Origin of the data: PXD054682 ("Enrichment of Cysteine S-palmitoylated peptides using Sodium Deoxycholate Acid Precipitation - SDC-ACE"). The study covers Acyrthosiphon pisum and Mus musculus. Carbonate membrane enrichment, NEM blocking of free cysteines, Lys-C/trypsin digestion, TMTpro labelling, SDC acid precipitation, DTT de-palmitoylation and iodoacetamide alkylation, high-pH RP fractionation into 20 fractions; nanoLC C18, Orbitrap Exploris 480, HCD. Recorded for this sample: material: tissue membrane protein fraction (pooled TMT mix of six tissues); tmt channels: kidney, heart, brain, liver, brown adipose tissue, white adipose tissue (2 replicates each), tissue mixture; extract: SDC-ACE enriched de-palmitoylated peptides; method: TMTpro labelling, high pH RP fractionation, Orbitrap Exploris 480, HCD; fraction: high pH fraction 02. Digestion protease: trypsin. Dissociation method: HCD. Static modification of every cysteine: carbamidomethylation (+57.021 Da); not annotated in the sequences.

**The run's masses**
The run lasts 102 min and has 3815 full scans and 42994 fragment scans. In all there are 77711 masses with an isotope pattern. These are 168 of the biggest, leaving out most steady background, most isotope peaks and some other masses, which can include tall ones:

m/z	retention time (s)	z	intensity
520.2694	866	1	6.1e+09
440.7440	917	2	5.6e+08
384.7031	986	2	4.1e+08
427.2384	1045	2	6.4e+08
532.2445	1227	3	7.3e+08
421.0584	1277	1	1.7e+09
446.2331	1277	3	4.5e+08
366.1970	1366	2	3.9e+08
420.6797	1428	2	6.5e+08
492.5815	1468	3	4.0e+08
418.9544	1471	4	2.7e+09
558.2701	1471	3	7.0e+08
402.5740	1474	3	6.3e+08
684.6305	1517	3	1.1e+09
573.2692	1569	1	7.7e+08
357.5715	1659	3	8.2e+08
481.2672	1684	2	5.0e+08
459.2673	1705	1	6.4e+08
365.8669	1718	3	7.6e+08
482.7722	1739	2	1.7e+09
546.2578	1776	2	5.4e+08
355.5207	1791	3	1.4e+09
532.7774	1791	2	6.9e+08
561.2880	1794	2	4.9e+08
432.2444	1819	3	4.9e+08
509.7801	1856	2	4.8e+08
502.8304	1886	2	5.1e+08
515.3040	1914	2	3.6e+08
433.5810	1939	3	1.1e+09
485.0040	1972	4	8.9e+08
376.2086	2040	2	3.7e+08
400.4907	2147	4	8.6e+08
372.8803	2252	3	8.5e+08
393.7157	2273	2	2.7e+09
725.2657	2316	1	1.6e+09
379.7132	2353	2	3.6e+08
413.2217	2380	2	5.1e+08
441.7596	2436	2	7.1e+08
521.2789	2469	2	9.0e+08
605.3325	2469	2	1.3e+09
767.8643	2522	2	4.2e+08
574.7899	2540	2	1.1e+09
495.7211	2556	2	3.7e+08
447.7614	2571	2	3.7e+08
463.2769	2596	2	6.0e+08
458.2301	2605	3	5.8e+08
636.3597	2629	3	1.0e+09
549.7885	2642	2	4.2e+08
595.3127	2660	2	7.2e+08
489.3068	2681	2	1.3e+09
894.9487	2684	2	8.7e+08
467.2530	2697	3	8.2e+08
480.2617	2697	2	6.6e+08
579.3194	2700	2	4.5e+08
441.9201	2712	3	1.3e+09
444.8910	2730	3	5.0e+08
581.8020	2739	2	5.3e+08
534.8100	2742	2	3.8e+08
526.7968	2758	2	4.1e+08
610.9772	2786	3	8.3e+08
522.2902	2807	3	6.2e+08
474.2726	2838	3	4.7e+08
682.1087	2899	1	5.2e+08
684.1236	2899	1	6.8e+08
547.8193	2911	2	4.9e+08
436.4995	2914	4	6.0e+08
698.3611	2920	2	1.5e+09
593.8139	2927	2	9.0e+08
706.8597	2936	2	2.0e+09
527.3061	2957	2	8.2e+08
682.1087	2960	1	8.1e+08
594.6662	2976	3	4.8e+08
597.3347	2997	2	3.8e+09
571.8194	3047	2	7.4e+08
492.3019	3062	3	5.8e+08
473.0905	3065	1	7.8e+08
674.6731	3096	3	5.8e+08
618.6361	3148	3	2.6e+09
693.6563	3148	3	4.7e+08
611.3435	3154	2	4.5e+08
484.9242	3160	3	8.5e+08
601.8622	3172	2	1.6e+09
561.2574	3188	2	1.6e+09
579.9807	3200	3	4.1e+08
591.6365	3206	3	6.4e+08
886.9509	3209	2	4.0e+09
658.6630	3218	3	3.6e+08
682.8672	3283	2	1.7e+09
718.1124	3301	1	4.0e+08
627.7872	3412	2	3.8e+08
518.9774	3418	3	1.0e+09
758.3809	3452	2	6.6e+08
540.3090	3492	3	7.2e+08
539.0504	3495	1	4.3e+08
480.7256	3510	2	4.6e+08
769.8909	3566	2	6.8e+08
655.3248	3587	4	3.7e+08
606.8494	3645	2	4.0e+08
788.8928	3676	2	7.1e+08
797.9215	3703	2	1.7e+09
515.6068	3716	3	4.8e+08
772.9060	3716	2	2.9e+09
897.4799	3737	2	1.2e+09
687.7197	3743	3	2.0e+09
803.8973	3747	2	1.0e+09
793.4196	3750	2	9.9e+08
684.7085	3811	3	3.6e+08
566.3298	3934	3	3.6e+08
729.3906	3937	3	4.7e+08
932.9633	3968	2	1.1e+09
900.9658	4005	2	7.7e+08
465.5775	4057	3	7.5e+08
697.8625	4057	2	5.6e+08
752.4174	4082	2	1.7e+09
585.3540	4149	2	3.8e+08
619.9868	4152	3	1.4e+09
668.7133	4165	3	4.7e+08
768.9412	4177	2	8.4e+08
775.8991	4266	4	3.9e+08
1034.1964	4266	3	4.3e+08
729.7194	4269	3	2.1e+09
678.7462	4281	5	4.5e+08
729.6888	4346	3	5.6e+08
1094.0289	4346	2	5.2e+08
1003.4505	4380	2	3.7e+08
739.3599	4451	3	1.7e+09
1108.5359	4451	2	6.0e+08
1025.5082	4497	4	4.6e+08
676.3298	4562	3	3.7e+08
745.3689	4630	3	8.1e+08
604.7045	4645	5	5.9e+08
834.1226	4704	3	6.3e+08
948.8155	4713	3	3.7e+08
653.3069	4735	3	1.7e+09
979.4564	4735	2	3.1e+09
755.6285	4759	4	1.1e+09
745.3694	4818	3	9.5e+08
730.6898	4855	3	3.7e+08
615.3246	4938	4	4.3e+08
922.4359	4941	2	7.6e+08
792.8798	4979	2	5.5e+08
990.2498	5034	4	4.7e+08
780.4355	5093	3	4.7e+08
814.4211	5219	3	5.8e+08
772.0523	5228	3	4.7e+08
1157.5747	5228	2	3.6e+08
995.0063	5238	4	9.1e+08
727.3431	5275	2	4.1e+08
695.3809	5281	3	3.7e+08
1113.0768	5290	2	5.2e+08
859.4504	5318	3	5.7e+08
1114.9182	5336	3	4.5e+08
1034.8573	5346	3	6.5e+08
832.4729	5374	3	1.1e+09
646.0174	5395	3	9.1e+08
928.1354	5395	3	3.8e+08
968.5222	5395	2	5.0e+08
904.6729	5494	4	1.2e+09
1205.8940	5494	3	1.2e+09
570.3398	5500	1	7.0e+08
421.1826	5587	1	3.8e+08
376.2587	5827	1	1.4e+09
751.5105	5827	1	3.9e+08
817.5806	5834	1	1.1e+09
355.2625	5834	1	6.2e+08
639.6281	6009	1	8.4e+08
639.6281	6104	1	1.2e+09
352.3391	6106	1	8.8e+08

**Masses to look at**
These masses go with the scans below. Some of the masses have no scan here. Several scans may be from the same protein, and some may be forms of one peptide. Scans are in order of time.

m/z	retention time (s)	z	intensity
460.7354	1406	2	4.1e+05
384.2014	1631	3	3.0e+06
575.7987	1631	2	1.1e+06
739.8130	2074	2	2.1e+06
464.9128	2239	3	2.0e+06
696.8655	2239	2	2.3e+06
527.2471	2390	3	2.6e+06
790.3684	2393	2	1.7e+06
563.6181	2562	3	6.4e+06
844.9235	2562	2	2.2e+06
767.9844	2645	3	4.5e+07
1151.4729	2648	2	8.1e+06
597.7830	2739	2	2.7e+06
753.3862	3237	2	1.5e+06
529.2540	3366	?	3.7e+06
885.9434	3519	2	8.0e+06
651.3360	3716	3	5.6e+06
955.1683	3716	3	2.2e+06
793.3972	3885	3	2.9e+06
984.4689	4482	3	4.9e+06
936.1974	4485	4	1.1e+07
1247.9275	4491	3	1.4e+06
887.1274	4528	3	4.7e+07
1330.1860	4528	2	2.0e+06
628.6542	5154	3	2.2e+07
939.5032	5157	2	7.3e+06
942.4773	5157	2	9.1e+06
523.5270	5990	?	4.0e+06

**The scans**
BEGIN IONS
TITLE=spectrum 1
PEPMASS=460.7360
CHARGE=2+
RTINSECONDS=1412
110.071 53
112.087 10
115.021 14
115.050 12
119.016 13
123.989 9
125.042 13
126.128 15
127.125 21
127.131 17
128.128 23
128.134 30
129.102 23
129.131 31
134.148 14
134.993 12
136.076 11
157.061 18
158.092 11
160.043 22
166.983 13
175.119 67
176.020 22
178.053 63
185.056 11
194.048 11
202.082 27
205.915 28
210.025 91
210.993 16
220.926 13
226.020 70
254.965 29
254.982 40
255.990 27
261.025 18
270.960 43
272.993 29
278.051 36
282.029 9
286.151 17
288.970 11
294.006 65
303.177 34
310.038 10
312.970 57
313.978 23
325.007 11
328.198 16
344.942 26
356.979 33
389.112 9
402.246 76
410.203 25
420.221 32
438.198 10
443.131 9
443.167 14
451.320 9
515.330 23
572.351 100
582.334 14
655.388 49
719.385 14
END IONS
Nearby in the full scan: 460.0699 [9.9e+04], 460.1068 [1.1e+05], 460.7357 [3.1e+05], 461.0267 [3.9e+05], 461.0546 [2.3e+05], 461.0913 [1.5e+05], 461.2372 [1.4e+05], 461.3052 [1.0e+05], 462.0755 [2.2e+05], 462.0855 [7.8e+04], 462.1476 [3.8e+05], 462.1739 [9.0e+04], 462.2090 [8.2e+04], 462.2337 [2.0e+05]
Interpreted peaks:
175.119 y1
303.177 y2
402.246 y3
515.330 y4
572.351 y5
719.385 y6
202.082 b2
158.092 y1-NH3
286.151 y2-NH3
655.388 y6-CH4SO
185.056 b2-NH3
389.112 b4-NH3
112.087 imm R-NH3
Possible sequences:
- SNM[+15.9949]GLVQR (confident)
Protein: H(+)/Cl(-) exchange transporter 7 (Clcn7, O70496)

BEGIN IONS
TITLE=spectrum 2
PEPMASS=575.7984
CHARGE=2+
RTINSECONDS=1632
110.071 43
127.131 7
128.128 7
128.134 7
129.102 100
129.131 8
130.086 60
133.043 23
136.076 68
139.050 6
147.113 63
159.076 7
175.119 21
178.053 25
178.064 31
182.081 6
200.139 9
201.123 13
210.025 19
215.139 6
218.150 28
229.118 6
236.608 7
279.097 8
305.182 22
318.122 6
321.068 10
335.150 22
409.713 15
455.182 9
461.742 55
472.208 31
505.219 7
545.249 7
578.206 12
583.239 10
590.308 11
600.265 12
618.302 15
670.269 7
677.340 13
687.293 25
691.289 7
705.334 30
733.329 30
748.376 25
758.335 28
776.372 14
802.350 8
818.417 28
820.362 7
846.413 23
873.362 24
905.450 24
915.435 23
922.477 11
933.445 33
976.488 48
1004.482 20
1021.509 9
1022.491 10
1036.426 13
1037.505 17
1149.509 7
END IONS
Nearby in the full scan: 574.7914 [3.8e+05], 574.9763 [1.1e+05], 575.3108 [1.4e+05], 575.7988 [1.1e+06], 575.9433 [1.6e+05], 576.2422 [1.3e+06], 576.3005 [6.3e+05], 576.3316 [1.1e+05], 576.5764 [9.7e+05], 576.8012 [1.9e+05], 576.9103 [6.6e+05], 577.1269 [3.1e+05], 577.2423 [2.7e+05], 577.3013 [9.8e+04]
Interpreted peaks:
147.113 y1
218.150 y2
305.182 y3
922.477 y8
461.742 y8++
1037.505 y9
229.118 b2
545.249 b4
733.329 b6
846.413 b7
933.445 b8
1004.482 b9
129.102 y1-H2O
130.086 y1-NH3
200.139 y2-H2O
905.450 y8-NH3
915.435 b8-H2O
201.123 a2
705.334 a6
818.417 a7
976.488 a9
505.219 int CRTS
133.043 imm C(cam)
Possible sequences:
- LDCRTSLSAK (confident)
Protein: Non-selective voltage-gated ion channel VDAC3 (Vdac3, Q60931)

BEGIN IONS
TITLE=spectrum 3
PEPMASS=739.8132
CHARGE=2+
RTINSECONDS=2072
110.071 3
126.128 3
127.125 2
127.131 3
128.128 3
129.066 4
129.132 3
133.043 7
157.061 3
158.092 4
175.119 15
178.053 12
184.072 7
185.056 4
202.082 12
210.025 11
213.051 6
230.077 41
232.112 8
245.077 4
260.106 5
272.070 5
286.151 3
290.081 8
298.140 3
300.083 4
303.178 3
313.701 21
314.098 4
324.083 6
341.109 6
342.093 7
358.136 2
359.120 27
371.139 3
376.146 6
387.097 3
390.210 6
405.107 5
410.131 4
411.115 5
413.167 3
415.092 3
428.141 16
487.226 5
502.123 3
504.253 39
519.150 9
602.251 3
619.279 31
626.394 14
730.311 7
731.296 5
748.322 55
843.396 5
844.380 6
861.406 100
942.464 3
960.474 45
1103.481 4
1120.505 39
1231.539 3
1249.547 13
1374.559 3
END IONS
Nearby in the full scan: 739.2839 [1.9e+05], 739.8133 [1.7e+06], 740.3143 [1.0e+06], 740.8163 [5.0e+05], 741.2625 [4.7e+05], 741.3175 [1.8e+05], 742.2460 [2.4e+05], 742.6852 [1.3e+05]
Interpreted peaks:
175.119 y1
303.178 y2
390.210 y3
504.253 y4
619.279 y5
748.322 y6
861.406 y7
960.474 y8
1120.505 y9
1249.547 y10
230.077 b2
359.120 b3
519.150 b4
731.296 b6
158.092 y1-NH3
286.151 y2-NH3
487.226 y4-NH3
602.251 y5-NH3
730.311 y6-H2O
843.396 y7-H2O
844.380 y7-NH3
942.464 y8-H2O
1103.481 y9-NH3
1231.539 y10-H2O
213.051 b2-NH3
341.109 b3-H2O
342.093 b3-NH3
502.123 b4-NH3
202.082 a2
232.112 int CV-CO
245.077 int DE
260.106 int CV
272.070 int EC-H2O
290.081 int EC
387.097 int DEC-H2O
405.107 int DEC
133.043 imm C(cam)
Possible sequences:
- NDECVLEDNSQR (confident)
Protein: Microtubule-actin cross-linking factor 1, isoforms 1/2/3/4 (Macf1, Q9QXZ0)

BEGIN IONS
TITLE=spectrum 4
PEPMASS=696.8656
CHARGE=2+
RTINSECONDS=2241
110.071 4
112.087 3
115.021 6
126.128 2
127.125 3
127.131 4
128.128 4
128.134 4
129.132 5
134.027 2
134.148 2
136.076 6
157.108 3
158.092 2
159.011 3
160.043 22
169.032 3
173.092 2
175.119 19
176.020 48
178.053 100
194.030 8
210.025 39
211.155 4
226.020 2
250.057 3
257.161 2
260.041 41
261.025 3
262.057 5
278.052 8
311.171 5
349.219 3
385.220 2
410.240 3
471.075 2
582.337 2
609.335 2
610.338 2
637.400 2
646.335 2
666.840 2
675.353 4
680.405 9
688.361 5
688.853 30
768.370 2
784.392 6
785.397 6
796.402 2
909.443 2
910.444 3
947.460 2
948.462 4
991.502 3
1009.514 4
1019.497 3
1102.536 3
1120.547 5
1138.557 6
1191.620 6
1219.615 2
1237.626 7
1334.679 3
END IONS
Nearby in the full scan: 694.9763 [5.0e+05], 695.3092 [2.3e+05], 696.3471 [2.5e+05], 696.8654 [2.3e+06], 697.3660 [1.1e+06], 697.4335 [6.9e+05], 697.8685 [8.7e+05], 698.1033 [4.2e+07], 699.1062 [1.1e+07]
Interpreted peaks:
175.119 y1
609.335 y5
909.443 y8
385.220 b3
784.392 b7
947.460 b8
157.108 y1-H2O
158.092 y1-NH3
257.161 y2-NH3
112.087 imm R-NH3
136.076 imm Y
Possible sequences:
- RVEVNGEYATVR (fairly confident)
Protein: Tubulin-specific chaperone E (Tbce, Q8CIV8)

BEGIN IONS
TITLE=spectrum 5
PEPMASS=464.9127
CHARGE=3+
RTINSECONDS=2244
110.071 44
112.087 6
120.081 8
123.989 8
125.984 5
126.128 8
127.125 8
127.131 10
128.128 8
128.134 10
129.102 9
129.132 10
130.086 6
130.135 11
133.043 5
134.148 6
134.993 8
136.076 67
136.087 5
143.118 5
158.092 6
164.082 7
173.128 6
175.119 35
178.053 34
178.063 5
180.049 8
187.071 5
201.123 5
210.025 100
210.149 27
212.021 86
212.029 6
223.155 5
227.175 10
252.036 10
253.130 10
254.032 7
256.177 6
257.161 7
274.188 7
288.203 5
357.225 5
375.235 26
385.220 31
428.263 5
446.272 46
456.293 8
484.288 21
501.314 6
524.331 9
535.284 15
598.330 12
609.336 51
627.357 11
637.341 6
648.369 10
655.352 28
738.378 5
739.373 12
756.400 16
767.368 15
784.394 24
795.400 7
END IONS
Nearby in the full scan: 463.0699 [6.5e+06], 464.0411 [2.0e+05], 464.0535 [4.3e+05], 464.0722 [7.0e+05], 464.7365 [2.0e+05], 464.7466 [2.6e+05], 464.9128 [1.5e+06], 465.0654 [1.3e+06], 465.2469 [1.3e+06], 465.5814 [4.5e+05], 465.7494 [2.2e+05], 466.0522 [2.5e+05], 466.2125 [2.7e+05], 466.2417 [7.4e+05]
The same neutral mass as scan 4, at another charge and at about the same time. Shared peaks include that scan's b3, b7, y1 and y5.
Interpreted peaks:
175.119 y1
274.188 y2
375.235 y3
446.272 y4
609.336 y5
738.378 y6
795.400 y7
256.177 b2
385.220 b3
484.288 b4
598.330 b5
655.352 b6
784.394 b7
158.092 y1-NH3
257.161 y2-NH3
428.263 y4-H2O
120.081 b2-NH3++
637.341 b6-H2O
767.368 b7-NH3
357.225 a3
456.293 a4
627.357 a6
756.400 a7
173.128 int TV-CO
187.071 int GE
201.123 int TV
112.087 imm R-NH3
136.076 imm Y
Possible sequences:
- RVEVNGEYATVR (confident)
Protein: Tubulin-specific chaperone E (Tbce, Q8CIV8)

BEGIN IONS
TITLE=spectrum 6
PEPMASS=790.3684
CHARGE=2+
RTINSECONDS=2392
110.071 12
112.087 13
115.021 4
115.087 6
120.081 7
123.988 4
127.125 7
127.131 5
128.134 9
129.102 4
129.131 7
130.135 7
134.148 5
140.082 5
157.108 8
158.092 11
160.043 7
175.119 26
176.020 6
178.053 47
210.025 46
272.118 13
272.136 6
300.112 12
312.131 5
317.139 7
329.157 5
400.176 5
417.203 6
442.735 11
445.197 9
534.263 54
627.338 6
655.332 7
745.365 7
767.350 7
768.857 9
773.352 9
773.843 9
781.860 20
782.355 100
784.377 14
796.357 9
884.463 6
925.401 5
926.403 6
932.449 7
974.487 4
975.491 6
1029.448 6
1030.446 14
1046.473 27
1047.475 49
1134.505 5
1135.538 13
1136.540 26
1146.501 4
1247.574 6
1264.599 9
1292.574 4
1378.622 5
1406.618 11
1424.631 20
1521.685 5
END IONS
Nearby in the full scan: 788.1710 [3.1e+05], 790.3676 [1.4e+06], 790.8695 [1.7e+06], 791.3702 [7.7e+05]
Interpreted peaks:
175.119 y1
534.263 y5
796.357 y7
925.401 y8
1135.538 y10
317.139 b2
445.197 b3
655.332 b5
784.377 b6
1046.473 b8
157.108 y1-H2O
158.092 y1-NH3
272.136 y2-NH3
329.157 y3-NH3
300.112 b2-NH3
767.350 b6-NH3
1029.448 b8-NH3
417.203 a3
627.338 a5
781.860 parent-NH3++
112.087 imm R-NH3
120.081 imm F
926.403 y8 isotope
Possible sequences:
- RCQPIEFDSTGNR (confident)
Protein: Integrin alpha-V (Itgav, P43406)

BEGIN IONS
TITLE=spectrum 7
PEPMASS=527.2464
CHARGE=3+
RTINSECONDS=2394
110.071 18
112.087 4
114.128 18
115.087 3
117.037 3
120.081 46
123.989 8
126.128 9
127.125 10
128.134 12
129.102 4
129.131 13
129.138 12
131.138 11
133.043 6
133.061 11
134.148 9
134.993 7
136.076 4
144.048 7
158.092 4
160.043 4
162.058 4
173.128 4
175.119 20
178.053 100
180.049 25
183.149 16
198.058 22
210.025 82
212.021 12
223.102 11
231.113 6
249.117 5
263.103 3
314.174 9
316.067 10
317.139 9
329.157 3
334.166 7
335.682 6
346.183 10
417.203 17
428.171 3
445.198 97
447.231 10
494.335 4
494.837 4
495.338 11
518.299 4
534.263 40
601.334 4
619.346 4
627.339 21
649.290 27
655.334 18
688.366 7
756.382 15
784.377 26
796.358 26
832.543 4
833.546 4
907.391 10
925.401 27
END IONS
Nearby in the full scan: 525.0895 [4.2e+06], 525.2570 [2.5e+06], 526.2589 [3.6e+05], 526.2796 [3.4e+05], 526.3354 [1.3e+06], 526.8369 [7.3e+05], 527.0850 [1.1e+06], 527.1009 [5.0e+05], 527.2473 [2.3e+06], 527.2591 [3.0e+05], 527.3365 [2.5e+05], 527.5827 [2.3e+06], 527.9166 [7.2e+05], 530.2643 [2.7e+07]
Same neutral mass as scan 6, in a different charge state and at about the same time. Shared peaks include scan 6's b2, b3, b5, b6, y1, y5, y7 and y8.
Interpreted peaks:
175.119 y1
346.183 y3
447.231 y4
534.263 y5
649.290 y6
796.358 y7
925.401 y8
317.139 b2
445.198 b3
223.102 b3++
655.334 b5
784.377 b6
158.092 y1-NH3
329.157 y3-NH3
907.391 y8-H2O
428.171 b3-NH3
417.203 a3
627.339 a5
756.382 a6
263.103 int FD
112.087 imm R-NH3
120.081 imm F
133.043 imm C(cam)
Possible sequences:
- RCQPIEFDSTGNR (confident)
Protein: Integrin alpha-V (Itgav, P43406)

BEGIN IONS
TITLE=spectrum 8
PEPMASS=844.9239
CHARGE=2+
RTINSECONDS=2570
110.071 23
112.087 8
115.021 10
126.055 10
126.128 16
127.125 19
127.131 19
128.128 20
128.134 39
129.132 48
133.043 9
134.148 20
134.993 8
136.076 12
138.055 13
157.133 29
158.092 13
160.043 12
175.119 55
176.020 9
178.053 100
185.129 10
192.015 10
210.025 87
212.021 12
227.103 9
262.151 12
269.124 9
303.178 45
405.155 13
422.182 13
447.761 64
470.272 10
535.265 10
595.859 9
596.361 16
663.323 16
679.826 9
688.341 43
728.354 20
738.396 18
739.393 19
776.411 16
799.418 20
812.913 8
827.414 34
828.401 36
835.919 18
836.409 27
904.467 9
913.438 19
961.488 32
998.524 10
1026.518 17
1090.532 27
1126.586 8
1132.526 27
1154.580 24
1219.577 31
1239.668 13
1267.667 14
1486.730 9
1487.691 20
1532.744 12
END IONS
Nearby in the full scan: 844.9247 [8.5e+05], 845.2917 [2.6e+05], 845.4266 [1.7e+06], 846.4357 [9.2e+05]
Interpreted peaks:
175.119 y1
262.151 y2
422.182 y3
535.265 y4
663.323 y5
776.411 y6
904.467 y7
961.488 y8
1090.532 y9
1219.577 y10
688.341 y11++
185.129 b2
470.272 b4
728.354 b6
913.438 b8
1026.518 b9
1154.580 b10
1267.667 b11
158.092 y1-NH3
405.155 y3-NH3
679.826 y11-NH3++
1487.691 y12-NH3
157.133 a2
998.524 a9
1126.586 a10
1239.668 a11
835.919 parent-H2O++
836.409 parent-NH3++
112.087 imm R-NH3
133.043 imm C(cam)
Possible sequences:
- AIEREEGQLQLCSR (confident)
Protein: Glutamate receptor ionotropic, NMDA 1 (Grin1, P35438)

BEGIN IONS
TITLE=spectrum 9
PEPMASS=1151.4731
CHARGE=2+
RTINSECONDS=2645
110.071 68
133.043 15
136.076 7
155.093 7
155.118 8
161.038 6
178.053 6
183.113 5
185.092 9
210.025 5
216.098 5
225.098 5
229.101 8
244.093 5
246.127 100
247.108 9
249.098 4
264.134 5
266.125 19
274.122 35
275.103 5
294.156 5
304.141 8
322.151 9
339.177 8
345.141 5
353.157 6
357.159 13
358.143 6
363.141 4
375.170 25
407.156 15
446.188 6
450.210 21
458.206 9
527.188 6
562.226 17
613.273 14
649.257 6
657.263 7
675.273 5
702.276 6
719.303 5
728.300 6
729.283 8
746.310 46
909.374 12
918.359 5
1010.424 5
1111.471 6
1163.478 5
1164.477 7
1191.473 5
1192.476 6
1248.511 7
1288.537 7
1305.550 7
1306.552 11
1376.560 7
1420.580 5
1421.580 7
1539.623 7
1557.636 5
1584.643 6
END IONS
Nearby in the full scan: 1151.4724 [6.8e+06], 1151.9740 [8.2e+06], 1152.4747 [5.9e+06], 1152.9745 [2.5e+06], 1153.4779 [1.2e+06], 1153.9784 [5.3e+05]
Interpreted peaks:
562.226 y4
649.257 y5
746.310 y6
909.374 y7
1010.424 y8
1111.471 y9
1305.550 y11
1420.580 y12
274.122 b2
375.170 b3
719.303 b6
1191.473 b10
407.156 y3-H2O
728.300 y6-H2O
729.283 y6-NH3
357.159 b3-H2O
458.206 b4-H2O
702.276 b6-NH3
133.043 a1
246.127 a2
1163.478 a10
185.092 int PS
216.098 int TN
225.098 int SH
244.093 int NE
266.125 int HQ
304.141 int PSH-H2O
322.151 int PSH
345.141 int TNE
353.157 int SHQ
446.188 int TTNE
450.210 int PSHQ
613.273 int PSHQY
110.071 imm H
136.076 imm Y
1164.477 a10 isotope
1192.476 b10 isotope
1306.552 y11 isotope
1421.580 y12 isotope
Possible sequences:
- CLTTNEYDGHTTYPSHQYD (confident)
Protein: Flavin reductase (NADPH) (Blvrb, Q923D2)

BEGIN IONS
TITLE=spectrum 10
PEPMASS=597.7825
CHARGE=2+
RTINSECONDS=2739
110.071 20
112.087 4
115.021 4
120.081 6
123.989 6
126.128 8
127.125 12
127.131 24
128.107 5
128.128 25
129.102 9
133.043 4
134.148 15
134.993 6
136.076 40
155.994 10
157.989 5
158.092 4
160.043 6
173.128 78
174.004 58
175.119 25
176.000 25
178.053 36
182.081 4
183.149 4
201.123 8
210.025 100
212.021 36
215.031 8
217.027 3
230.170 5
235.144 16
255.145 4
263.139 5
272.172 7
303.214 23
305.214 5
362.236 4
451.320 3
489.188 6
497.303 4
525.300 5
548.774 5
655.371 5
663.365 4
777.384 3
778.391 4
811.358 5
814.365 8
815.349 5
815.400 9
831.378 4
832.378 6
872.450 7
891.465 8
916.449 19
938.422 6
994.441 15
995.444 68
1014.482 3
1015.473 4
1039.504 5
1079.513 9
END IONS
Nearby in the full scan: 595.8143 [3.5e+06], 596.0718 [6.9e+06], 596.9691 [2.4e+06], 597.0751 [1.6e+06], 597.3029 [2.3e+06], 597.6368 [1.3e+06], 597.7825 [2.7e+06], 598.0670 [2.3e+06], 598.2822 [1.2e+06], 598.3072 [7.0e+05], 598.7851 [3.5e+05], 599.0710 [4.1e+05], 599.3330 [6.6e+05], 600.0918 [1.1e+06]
Interpreted peaks: no ion series assigned
Possible sequences: unidentified

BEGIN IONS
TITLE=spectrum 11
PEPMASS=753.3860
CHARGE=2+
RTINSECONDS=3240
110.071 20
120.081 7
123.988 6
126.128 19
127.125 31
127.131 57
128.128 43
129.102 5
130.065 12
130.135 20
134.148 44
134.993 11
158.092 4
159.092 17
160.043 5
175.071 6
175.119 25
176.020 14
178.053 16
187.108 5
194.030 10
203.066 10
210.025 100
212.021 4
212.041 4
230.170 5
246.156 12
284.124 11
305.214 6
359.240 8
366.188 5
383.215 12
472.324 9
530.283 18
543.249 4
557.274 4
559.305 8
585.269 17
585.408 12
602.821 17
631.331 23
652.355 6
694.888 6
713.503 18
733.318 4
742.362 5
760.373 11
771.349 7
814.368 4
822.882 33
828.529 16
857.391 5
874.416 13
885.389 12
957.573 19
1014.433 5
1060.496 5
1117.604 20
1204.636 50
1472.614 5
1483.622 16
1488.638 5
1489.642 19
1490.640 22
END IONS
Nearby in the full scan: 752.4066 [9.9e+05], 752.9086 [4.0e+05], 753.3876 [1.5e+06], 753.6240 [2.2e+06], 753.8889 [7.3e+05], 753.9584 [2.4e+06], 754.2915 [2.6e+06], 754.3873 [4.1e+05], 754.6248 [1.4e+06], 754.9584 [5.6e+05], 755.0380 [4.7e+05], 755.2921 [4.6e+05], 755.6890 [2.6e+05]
Interpreted peaks:
175.119 y1
246.156 y2
359.240 y3
472.324 y4
585.408 y5
713.503 y6
828.529 y7
957.573 y8
1117.604 y9
559.305 y9++
1204.636 y10
602.821 y10++
652.355 y11++
203.066 b2
158.092 y1-NH3
284.124 b3-H2O
175.071 a2
Possible sequences:
- DSVSCEDKLILAR (confident)
Protein: Dystonin (Dst, Q91ZU6)

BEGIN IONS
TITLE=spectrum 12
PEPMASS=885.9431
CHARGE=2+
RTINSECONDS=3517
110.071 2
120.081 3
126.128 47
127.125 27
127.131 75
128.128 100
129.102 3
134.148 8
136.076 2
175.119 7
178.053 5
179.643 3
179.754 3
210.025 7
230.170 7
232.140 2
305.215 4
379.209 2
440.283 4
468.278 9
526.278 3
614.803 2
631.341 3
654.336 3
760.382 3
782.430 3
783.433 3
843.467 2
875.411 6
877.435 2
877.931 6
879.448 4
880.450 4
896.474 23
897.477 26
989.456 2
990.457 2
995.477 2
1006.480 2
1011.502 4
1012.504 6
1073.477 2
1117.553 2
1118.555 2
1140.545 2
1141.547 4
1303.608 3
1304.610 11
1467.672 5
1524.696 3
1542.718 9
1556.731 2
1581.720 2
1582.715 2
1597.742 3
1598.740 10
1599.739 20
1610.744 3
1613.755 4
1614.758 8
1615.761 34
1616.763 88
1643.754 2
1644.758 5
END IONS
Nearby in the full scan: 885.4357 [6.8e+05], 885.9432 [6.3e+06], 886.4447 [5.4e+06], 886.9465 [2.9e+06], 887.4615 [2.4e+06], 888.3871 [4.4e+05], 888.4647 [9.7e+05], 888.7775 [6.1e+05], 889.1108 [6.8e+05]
Interpreted peaks: no ion series assigned
Possible sequences: unknown

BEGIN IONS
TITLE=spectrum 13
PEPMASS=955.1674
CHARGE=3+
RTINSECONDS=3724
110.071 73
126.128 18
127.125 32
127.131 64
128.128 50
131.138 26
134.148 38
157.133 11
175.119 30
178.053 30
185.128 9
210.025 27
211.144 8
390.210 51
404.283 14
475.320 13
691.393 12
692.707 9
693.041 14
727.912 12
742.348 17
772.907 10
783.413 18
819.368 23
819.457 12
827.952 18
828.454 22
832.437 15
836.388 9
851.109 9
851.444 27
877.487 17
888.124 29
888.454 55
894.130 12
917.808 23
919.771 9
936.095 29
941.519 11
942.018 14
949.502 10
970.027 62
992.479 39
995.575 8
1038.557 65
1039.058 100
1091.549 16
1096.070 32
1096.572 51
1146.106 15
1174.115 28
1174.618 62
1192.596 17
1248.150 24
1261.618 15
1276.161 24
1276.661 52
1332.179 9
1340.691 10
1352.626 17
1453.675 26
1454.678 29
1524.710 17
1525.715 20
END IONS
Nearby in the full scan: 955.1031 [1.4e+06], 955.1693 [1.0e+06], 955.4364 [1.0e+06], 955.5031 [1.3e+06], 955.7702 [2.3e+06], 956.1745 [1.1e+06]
Interpreted peaks:
175.119 y1
727.912 y13++
827.952 y15++
877.487 y16++
941.519 y17++
970.027 y18++
1038.557 y19++
1096.070 y20++
1174.115 y22++
1276.161 y24++
851.109 y24+++
185.128 b2
995.575 y8-NH3
157.133 a2
949.502 parent-NH3+++
110.071 imm H
828.454 y15++ isotope
851.444 y24+++ isotope
942.018 y17++ isotope
1039.058 y19++ isotope
1096.572 y20++ isotope
1174.618 y22++ isotope
1276.661 y24++ isotope
Possible sequences:
- LAQGFGVDHGQVAEQSAGVLQLRQQAR (fairly confident)
Protein: Malonyl-CoA decarboxylase, mitochondrial (Mlycd, Q99J39)

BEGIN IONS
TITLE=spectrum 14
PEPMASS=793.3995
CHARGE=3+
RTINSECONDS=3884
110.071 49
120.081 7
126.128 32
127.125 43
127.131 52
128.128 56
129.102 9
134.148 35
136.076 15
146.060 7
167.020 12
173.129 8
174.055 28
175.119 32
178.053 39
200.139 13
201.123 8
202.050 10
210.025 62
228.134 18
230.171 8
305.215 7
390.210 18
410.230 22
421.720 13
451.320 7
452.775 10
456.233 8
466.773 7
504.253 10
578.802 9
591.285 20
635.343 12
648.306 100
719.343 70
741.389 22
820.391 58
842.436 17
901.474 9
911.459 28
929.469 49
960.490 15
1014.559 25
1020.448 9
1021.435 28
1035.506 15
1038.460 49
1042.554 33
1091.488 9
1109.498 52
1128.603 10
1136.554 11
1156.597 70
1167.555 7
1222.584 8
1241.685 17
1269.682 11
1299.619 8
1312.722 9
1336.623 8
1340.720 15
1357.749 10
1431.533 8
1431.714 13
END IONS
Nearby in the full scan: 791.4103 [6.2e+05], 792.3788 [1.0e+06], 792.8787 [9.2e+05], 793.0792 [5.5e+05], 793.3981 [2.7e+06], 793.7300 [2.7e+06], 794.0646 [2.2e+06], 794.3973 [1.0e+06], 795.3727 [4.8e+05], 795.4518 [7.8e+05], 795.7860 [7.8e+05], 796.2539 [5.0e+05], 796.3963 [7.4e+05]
Interpreted peaks:
175.119 y1
390.210 y3
504.253 y4
591.285 y5
648.306 y6
719.343 y7
820.391 y8
1038.460 y9
1109.498 y10
1222.584 y11
1336.623 y12
741.389 b6
842.436 b7
421.720 b7++
929.469 b8
1042.554 b9
1156.597 b10
578.802 b10++
1269.682 b11
635.343 b11++
1340.720 b12
1020.448 y9-H2O
1021.435 y9-NH3
1091.488 y10-H2O
911.459 b8-H2O
456.233 b8-H2O++
901.474 a8
1014.559 a9
1128.603 a10
1241.685 a11
1312.722 a12
173.129 int SI-CO
200.139 int IN-CO
201.123 int SI
228.134 int IN
Possible sequences:
- VNERIETSINLAW[+31.9898]TAGSNNTR (fairly confident)
Protein: Non-selective voltage-gated ion channel VDAC3 (Vdac3, Q60931)

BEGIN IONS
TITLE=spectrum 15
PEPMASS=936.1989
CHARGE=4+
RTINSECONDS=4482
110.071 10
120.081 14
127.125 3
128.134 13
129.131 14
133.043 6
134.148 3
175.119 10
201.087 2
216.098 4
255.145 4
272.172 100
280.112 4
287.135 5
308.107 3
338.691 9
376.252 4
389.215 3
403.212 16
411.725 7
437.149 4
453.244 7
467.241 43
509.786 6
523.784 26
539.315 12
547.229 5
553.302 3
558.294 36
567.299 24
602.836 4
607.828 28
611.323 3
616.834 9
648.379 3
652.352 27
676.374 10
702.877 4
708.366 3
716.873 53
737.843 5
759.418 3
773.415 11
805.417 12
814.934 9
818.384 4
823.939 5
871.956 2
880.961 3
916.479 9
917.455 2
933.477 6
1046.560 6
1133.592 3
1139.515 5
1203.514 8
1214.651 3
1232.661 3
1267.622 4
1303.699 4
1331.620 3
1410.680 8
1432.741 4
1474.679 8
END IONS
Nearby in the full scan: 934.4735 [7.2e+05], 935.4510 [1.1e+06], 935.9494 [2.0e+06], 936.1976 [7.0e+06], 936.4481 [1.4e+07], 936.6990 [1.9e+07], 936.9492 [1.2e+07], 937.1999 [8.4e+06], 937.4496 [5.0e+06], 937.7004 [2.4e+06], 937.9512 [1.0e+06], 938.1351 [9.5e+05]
Interpreted peaks:
175.119 y1
216.098 b2
1432.741 b13
716.873 b13++
773.415 b14++
708.366 b13-NH3++
110.071 imm H
120.081 imm F
133.043 imm C(cam)
Possible sequences:
- QSIFRNIGTGVMQIETGPANHIFSCGADGTM[+15.9949]KMR at M+1 (doubtful)
- QSIFRNIGTGVMQIETGPANHIFSCGADGTMKM[+15.9949]R at M+1 (doubtful)
- QSIFRNIGTGVMQIETGPAN[+0.9840]HIFSCGADGTM[+15.9949]KMR (doubtful)
Protein: DmX-like protein 1 (Dmxl1, Q6PNC0), if the peptide is right

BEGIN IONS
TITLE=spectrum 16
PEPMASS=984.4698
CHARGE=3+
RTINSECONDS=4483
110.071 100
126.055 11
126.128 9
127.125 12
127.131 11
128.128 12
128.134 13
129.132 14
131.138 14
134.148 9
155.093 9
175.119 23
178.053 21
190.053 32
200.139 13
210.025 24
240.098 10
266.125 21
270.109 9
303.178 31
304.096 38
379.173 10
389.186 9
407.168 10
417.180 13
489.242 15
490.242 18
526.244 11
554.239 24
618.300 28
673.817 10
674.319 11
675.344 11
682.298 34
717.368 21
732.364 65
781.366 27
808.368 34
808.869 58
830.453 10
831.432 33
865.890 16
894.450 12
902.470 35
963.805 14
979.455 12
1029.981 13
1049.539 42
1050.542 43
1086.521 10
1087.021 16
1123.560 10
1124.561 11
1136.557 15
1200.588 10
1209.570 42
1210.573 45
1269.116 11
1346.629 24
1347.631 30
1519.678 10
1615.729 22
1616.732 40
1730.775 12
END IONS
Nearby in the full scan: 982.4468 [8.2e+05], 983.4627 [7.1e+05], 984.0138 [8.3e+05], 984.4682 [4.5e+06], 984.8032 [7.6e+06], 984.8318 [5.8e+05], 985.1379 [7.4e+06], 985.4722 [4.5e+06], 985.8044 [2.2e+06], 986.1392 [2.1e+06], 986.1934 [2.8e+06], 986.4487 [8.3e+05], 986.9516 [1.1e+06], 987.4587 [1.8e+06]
Interpreted peaks:
175.119 y1
303.178 y2
489.242 y4
675.344 y6
732.364 y7
831.432 y8
902.470 y9
1049.539 y10
1209.570 y11
1346.629 y12
673.817 y12++
1615.729 y15
808.368 y15++
190.053 b1
304.096 b2
417.180 b3
554.239 b4
682.298 b5
781.366 b6
894.450 b7
1123.560 b10
717.368 b13++
240.098 b2-CH4SO
490.242 b4-CH4SO
618.300 b5-CH4SO
830.453 b7-CH4SO
389.186 a3
526.244 a4
266.125 int HQ
270.109 int PGD
407.168 int PGDH
110.071 imm H
674.319 y12++ isotope
808.869 y15++ isotope
1050.542 y10 isotope
1124.561 b10 isotope
1210.573 y11 isotope
1347.631 y12 isotope
1616.732 y15 isotope
Possible sequences:
- [+42.0106]-M[+15.9949]NLHQVLTGAVNPGDHCFAVGSVGEQR (confident)
Protein: DmX-like protein 1 (Dmxl1, Q6PNC0)

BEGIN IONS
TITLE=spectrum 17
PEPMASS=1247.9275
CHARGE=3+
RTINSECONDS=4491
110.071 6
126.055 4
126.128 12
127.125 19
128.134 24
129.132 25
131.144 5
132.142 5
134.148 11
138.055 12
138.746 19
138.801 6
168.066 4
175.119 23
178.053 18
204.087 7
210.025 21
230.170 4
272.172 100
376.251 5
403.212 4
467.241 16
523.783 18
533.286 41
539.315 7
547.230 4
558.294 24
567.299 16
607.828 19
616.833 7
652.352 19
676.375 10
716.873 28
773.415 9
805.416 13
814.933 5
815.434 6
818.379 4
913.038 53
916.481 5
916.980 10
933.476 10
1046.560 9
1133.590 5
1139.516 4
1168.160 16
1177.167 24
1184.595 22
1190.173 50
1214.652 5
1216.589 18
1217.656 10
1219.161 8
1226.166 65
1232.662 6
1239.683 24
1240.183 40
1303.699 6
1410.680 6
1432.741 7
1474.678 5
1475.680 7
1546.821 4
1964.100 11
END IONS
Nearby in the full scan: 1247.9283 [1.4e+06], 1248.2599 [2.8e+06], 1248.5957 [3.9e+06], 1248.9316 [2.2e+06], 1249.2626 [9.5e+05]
Interpreted peaks:
175.119 y1
1432.741 b13
716.873 b13++
773.415 b14++
916.980 b17++
110.071 imm H
Possible sequences:
- QSIFRNIGTGVMQIETGPAN[+0.9840]HIFSCGADGTM[+15.9949]KMR (tentative)
- QSIFRNIGTGVMQIETGPANHIFSCGADGTM[+15.9949]KMR at M+1 (doubtful)
- QSIFRNIGTGVMQIETGPANHIFSCGADGTMKM[+15.9949]R at M+1 (doubtful)
Protein: DmX-like protein 1 (Dmxl1, Q6PNC0), if the peptide is right

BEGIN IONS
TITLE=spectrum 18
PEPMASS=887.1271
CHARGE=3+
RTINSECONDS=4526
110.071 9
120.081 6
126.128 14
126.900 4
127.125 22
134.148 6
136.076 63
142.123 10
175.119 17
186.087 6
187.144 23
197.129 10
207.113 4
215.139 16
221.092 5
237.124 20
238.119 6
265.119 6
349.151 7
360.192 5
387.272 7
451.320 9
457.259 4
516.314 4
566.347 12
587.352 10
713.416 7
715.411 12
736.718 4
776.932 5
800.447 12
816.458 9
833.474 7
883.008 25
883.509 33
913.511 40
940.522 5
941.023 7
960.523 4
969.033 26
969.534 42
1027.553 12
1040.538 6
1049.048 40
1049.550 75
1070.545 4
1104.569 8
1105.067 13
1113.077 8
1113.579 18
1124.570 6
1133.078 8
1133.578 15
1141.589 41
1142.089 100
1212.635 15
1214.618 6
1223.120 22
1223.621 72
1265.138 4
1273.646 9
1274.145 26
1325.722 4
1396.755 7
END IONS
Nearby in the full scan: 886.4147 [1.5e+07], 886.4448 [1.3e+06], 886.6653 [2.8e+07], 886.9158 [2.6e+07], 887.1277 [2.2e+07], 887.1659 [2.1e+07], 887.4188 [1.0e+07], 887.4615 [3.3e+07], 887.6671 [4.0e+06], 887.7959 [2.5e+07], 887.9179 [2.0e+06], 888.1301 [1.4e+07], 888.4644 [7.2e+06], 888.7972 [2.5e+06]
Interpreted peaks:
175.119 y1
387.272 y3
516.314 y4
587.352 y5
715.411 y6
816.458 y7
913.511 y8
457.259 y8++
1027.553 y9
1212.635 y11
1325.722 y12
1396.755 y13
776.932 y14++
833.474 y15++
883.008 y16++
940.522 y17++
969.033 y18++
1049.048 y19++
1113.077 y20++
1141.589 y21++
1223.120 y22++
1273.646 y23++
215.139 b2
960.523 y18-NH3++
1040.538 y19-NH3++
1104.569 y20-NH3++
1133.078 y21-NH3++
1265.138 y23-NH3++
197.129 b2-H2O
360.192 b3-H2O
187.144 a2
186.087 int GQ
221.092 int YG
237.124 int TY-CO
265.119 int TY
349.151 int YGQ
136.076 imm Y
883.509 y16++ isotope
941.023 y17++ isotope
969.534 y18++ isotope
1049.550 y19++ isotope
1105.067 y20-NH3++ isotope
1113.579 y20++ isotope
1133.578 y21-NH3++ isotope
1142.089 y21++ isotope
Possible sequences:
- ITYGQCGDVLRALGQNPTQAEVLR (confident)
Protein: Myosin light chain 3 (Myl3, P09542)

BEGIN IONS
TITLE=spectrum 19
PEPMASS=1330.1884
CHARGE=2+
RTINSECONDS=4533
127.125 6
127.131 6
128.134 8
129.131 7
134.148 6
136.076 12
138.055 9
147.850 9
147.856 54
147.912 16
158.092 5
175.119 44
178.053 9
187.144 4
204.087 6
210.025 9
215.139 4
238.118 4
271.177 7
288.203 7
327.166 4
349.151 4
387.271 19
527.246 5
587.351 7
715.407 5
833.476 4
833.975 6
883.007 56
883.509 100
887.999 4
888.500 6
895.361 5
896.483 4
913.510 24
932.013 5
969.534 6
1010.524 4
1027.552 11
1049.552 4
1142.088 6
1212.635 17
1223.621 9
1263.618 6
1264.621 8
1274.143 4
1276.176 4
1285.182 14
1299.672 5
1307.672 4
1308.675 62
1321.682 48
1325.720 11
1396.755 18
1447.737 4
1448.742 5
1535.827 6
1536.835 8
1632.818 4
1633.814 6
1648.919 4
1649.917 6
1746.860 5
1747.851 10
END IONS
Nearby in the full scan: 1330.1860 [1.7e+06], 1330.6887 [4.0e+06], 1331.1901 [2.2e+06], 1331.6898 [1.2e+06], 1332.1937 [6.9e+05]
The same neutral mass as scan 18, in a different charge state and at about the same time. Recurring here: scan 18's y6, y8, y9, y11, y12, y13, y15++ and y16++.
Interpreted peaks:
175.119 y1
288.203 y2
387.271 y3
587.351 y5
715.407 y6
913.510 y8
1027.552 y9
1212.635 y11
1325.720 y12
1396.755 y13
833.476 y15++
883.007 y16++
215.139 b2
895.361 b8
1263.618 b11
1447.737 b13
1632.818 b15
1746.860 b16
158.092 y1-NH3
271.177 y2-NH3
896.483 y8-NH3
1010.524 y9-NH3
1535.827 y14-NH3
1648.919 y15-NH3
932.013 y17-NH3++
187.144 a2
1321.682 parent-NH3++
327.166 int PTQ
349.151 int YGQ
527.246 int PTQAE
136.076 imm Y
833.975 y15++ isotope
883.509 y16++ isotope
1264.621 b11 isotope
1448.742 b13 isotope
1536.835 y14-NH3 isotope
1633.814 b15 isotope
1649.917 y15-NH3 isotope
1747.851 b16 isotope
Possible sequences:
- ITYGQCGDVLRALGQNPTQAEVLR (confident)
Protein: Myosin light chain 3 (Myl3, P09542)

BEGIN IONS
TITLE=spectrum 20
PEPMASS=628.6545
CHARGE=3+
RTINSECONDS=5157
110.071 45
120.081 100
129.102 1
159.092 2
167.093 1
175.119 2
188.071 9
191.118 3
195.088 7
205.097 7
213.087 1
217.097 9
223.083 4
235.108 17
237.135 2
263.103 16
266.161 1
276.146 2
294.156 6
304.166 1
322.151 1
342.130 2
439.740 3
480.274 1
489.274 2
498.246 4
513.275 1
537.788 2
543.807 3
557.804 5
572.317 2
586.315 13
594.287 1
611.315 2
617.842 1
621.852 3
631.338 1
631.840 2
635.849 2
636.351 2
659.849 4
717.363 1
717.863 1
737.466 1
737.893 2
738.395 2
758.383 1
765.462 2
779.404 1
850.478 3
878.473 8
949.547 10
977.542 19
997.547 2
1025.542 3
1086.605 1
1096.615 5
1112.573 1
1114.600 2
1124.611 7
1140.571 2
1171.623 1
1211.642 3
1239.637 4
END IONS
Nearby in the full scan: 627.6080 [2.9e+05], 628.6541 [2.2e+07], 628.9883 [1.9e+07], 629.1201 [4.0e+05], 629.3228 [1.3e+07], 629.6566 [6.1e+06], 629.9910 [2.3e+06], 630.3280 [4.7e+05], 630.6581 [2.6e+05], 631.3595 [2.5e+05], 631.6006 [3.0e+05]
Interpreted peaks:
205.097 y1
304.166 y2
498.246 y4
737.893 y13++
263.103 b2
235.108 a2
167.093 int HG-CO
195.088 int HG
213.087 int PD
237.135 int VH
294.156 int VHG
342.130 int PDE
611.315 int PDELR
110.071 imm H
120.081 imm F
159.092 imm W
738.395 y13++ isotope
Possible sequences:
- FDFPDELRPAVVHGVW (tentative)
Protein: Myelin-associated glycoprotein (Mag, P20917), if the peptide is right

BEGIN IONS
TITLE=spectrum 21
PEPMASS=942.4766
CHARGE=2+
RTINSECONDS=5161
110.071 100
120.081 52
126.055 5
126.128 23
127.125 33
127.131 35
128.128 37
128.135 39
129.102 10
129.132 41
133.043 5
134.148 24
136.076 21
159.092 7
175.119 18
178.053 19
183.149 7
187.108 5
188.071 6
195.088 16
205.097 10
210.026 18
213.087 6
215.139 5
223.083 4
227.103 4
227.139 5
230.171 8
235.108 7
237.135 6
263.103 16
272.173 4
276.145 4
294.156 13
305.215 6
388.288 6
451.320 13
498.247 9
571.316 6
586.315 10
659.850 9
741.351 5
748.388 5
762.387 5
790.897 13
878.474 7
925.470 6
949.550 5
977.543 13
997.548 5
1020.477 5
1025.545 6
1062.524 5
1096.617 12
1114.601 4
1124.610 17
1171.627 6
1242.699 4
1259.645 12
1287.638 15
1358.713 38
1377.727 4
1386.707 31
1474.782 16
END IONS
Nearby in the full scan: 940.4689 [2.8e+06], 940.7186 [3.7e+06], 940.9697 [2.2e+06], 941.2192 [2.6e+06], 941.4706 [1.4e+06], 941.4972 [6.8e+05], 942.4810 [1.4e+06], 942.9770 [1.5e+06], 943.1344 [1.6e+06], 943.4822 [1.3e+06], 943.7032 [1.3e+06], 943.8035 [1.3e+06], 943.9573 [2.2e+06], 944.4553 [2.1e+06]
Interpreted peaks:
205.097 y1
498.247 y4
1377.727 y12
1474.782 y13
263.103 b2
1020.477 b8
1287.638 b11
1386.707 b12
762.387 b13++
790.897 b14++
235.108 a2
1259.645 a11
1358.713 a12
294.156 int VHG
110.071 imm H
120.081 imm F
159.092 imm W
Possible sequences:
- FDFPDELRPAVVHGVW (confident)
Protein: Myelin-associated glycoprotein (Mag, P20917)

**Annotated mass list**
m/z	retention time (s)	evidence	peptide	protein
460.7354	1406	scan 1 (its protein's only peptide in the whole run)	SNM[+15.9949]GLVQR	Clcn7 (rests on one peptide)
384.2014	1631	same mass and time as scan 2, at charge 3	LDCRTSLSAK	Vdac3
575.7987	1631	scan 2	LDCRTSLSAK	Vdac3
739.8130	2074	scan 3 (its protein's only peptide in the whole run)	NDECVLEDNSQR	Macf1 (rests on one peptide)
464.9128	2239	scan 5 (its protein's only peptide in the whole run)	RVEVNGEYATVR	Tbce (rests on one peptide)
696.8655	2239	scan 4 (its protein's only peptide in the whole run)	RVEVNGEYATVR	Tbce (rests on one peptide)
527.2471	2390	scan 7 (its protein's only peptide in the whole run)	RCQPIEFDSTGNR	Itgav (rests on one peptide)
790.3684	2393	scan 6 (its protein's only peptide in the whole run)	RCQPIEFDSTGNR	Itgav (rests on one peptide)
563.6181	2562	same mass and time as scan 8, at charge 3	AIEREEGQLQLCSR	Grin1
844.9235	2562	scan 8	AIEREEGQLQLCSR	Grin1
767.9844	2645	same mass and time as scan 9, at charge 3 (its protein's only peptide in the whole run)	CLTTNEYDGHTTYPSHQYD	Blvrb (rests on one peptide)
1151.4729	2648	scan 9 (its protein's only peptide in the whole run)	CLTTNEYDGHTTYPSHQYD	Blvrb (rests on one peptide)
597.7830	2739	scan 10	not assigned	-
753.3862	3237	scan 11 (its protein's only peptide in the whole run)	DSVSCEDKLILAR	Dst (rests on one peptide)
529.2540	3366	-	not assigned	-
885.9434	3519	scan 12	not assigned	-
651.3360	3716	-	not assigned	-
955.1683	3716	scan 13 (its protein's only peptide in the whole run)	LAQGFGVDHGQVAEQSAGVLQLRQQAR	Mlycd (rests on one peptide)
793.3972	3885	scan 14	VNERIETSINLAW[+31.9898]TAGSNNTR	Vdac3
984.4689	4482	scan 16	[+42.0106]-M[+15.9949]NLHQVLTGAVNPGDHCFAVGSVGEQR	Dmxl1
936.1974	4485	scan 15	QSIFRNIGTGVMQIETGPANHIFSCGADGTM[+15.9949]KMR at M+1 (only a guess)	Dmxl1, if the peptide is right
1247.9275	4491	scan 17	QSIFRNIGTGVMQIETGPAN[+0.9840]HIFSCGADGTM[+15.9949]KMR (only a guess)	Dmxl1, if the peptide is right
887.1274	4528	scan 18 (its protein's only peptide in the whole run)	ITYGQCGDVLRALGQNPTQAEVLR	Myl3 (rests on one peptide)
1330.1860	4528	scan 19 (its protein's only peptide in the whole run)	ITYGQCGDVLRALGQNPTQAEVLR	Myl3 (rests on one peptide)
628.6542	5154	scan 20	FDFPDELRPAVVHGVW (uncertain)	Mag, if the peptide is right
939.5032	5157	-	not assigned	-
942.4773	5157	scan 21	FDFPDELRPAVVHGVW	Mag
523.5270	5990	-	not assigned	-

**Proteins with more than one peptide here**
- Scans 2 and 14: 2 peptides of Non-selective voltage-gated ion channel VDAC3 (Vdac3, Q60931). These scans cover residues 198-218 and 227-236 of its 283 residues.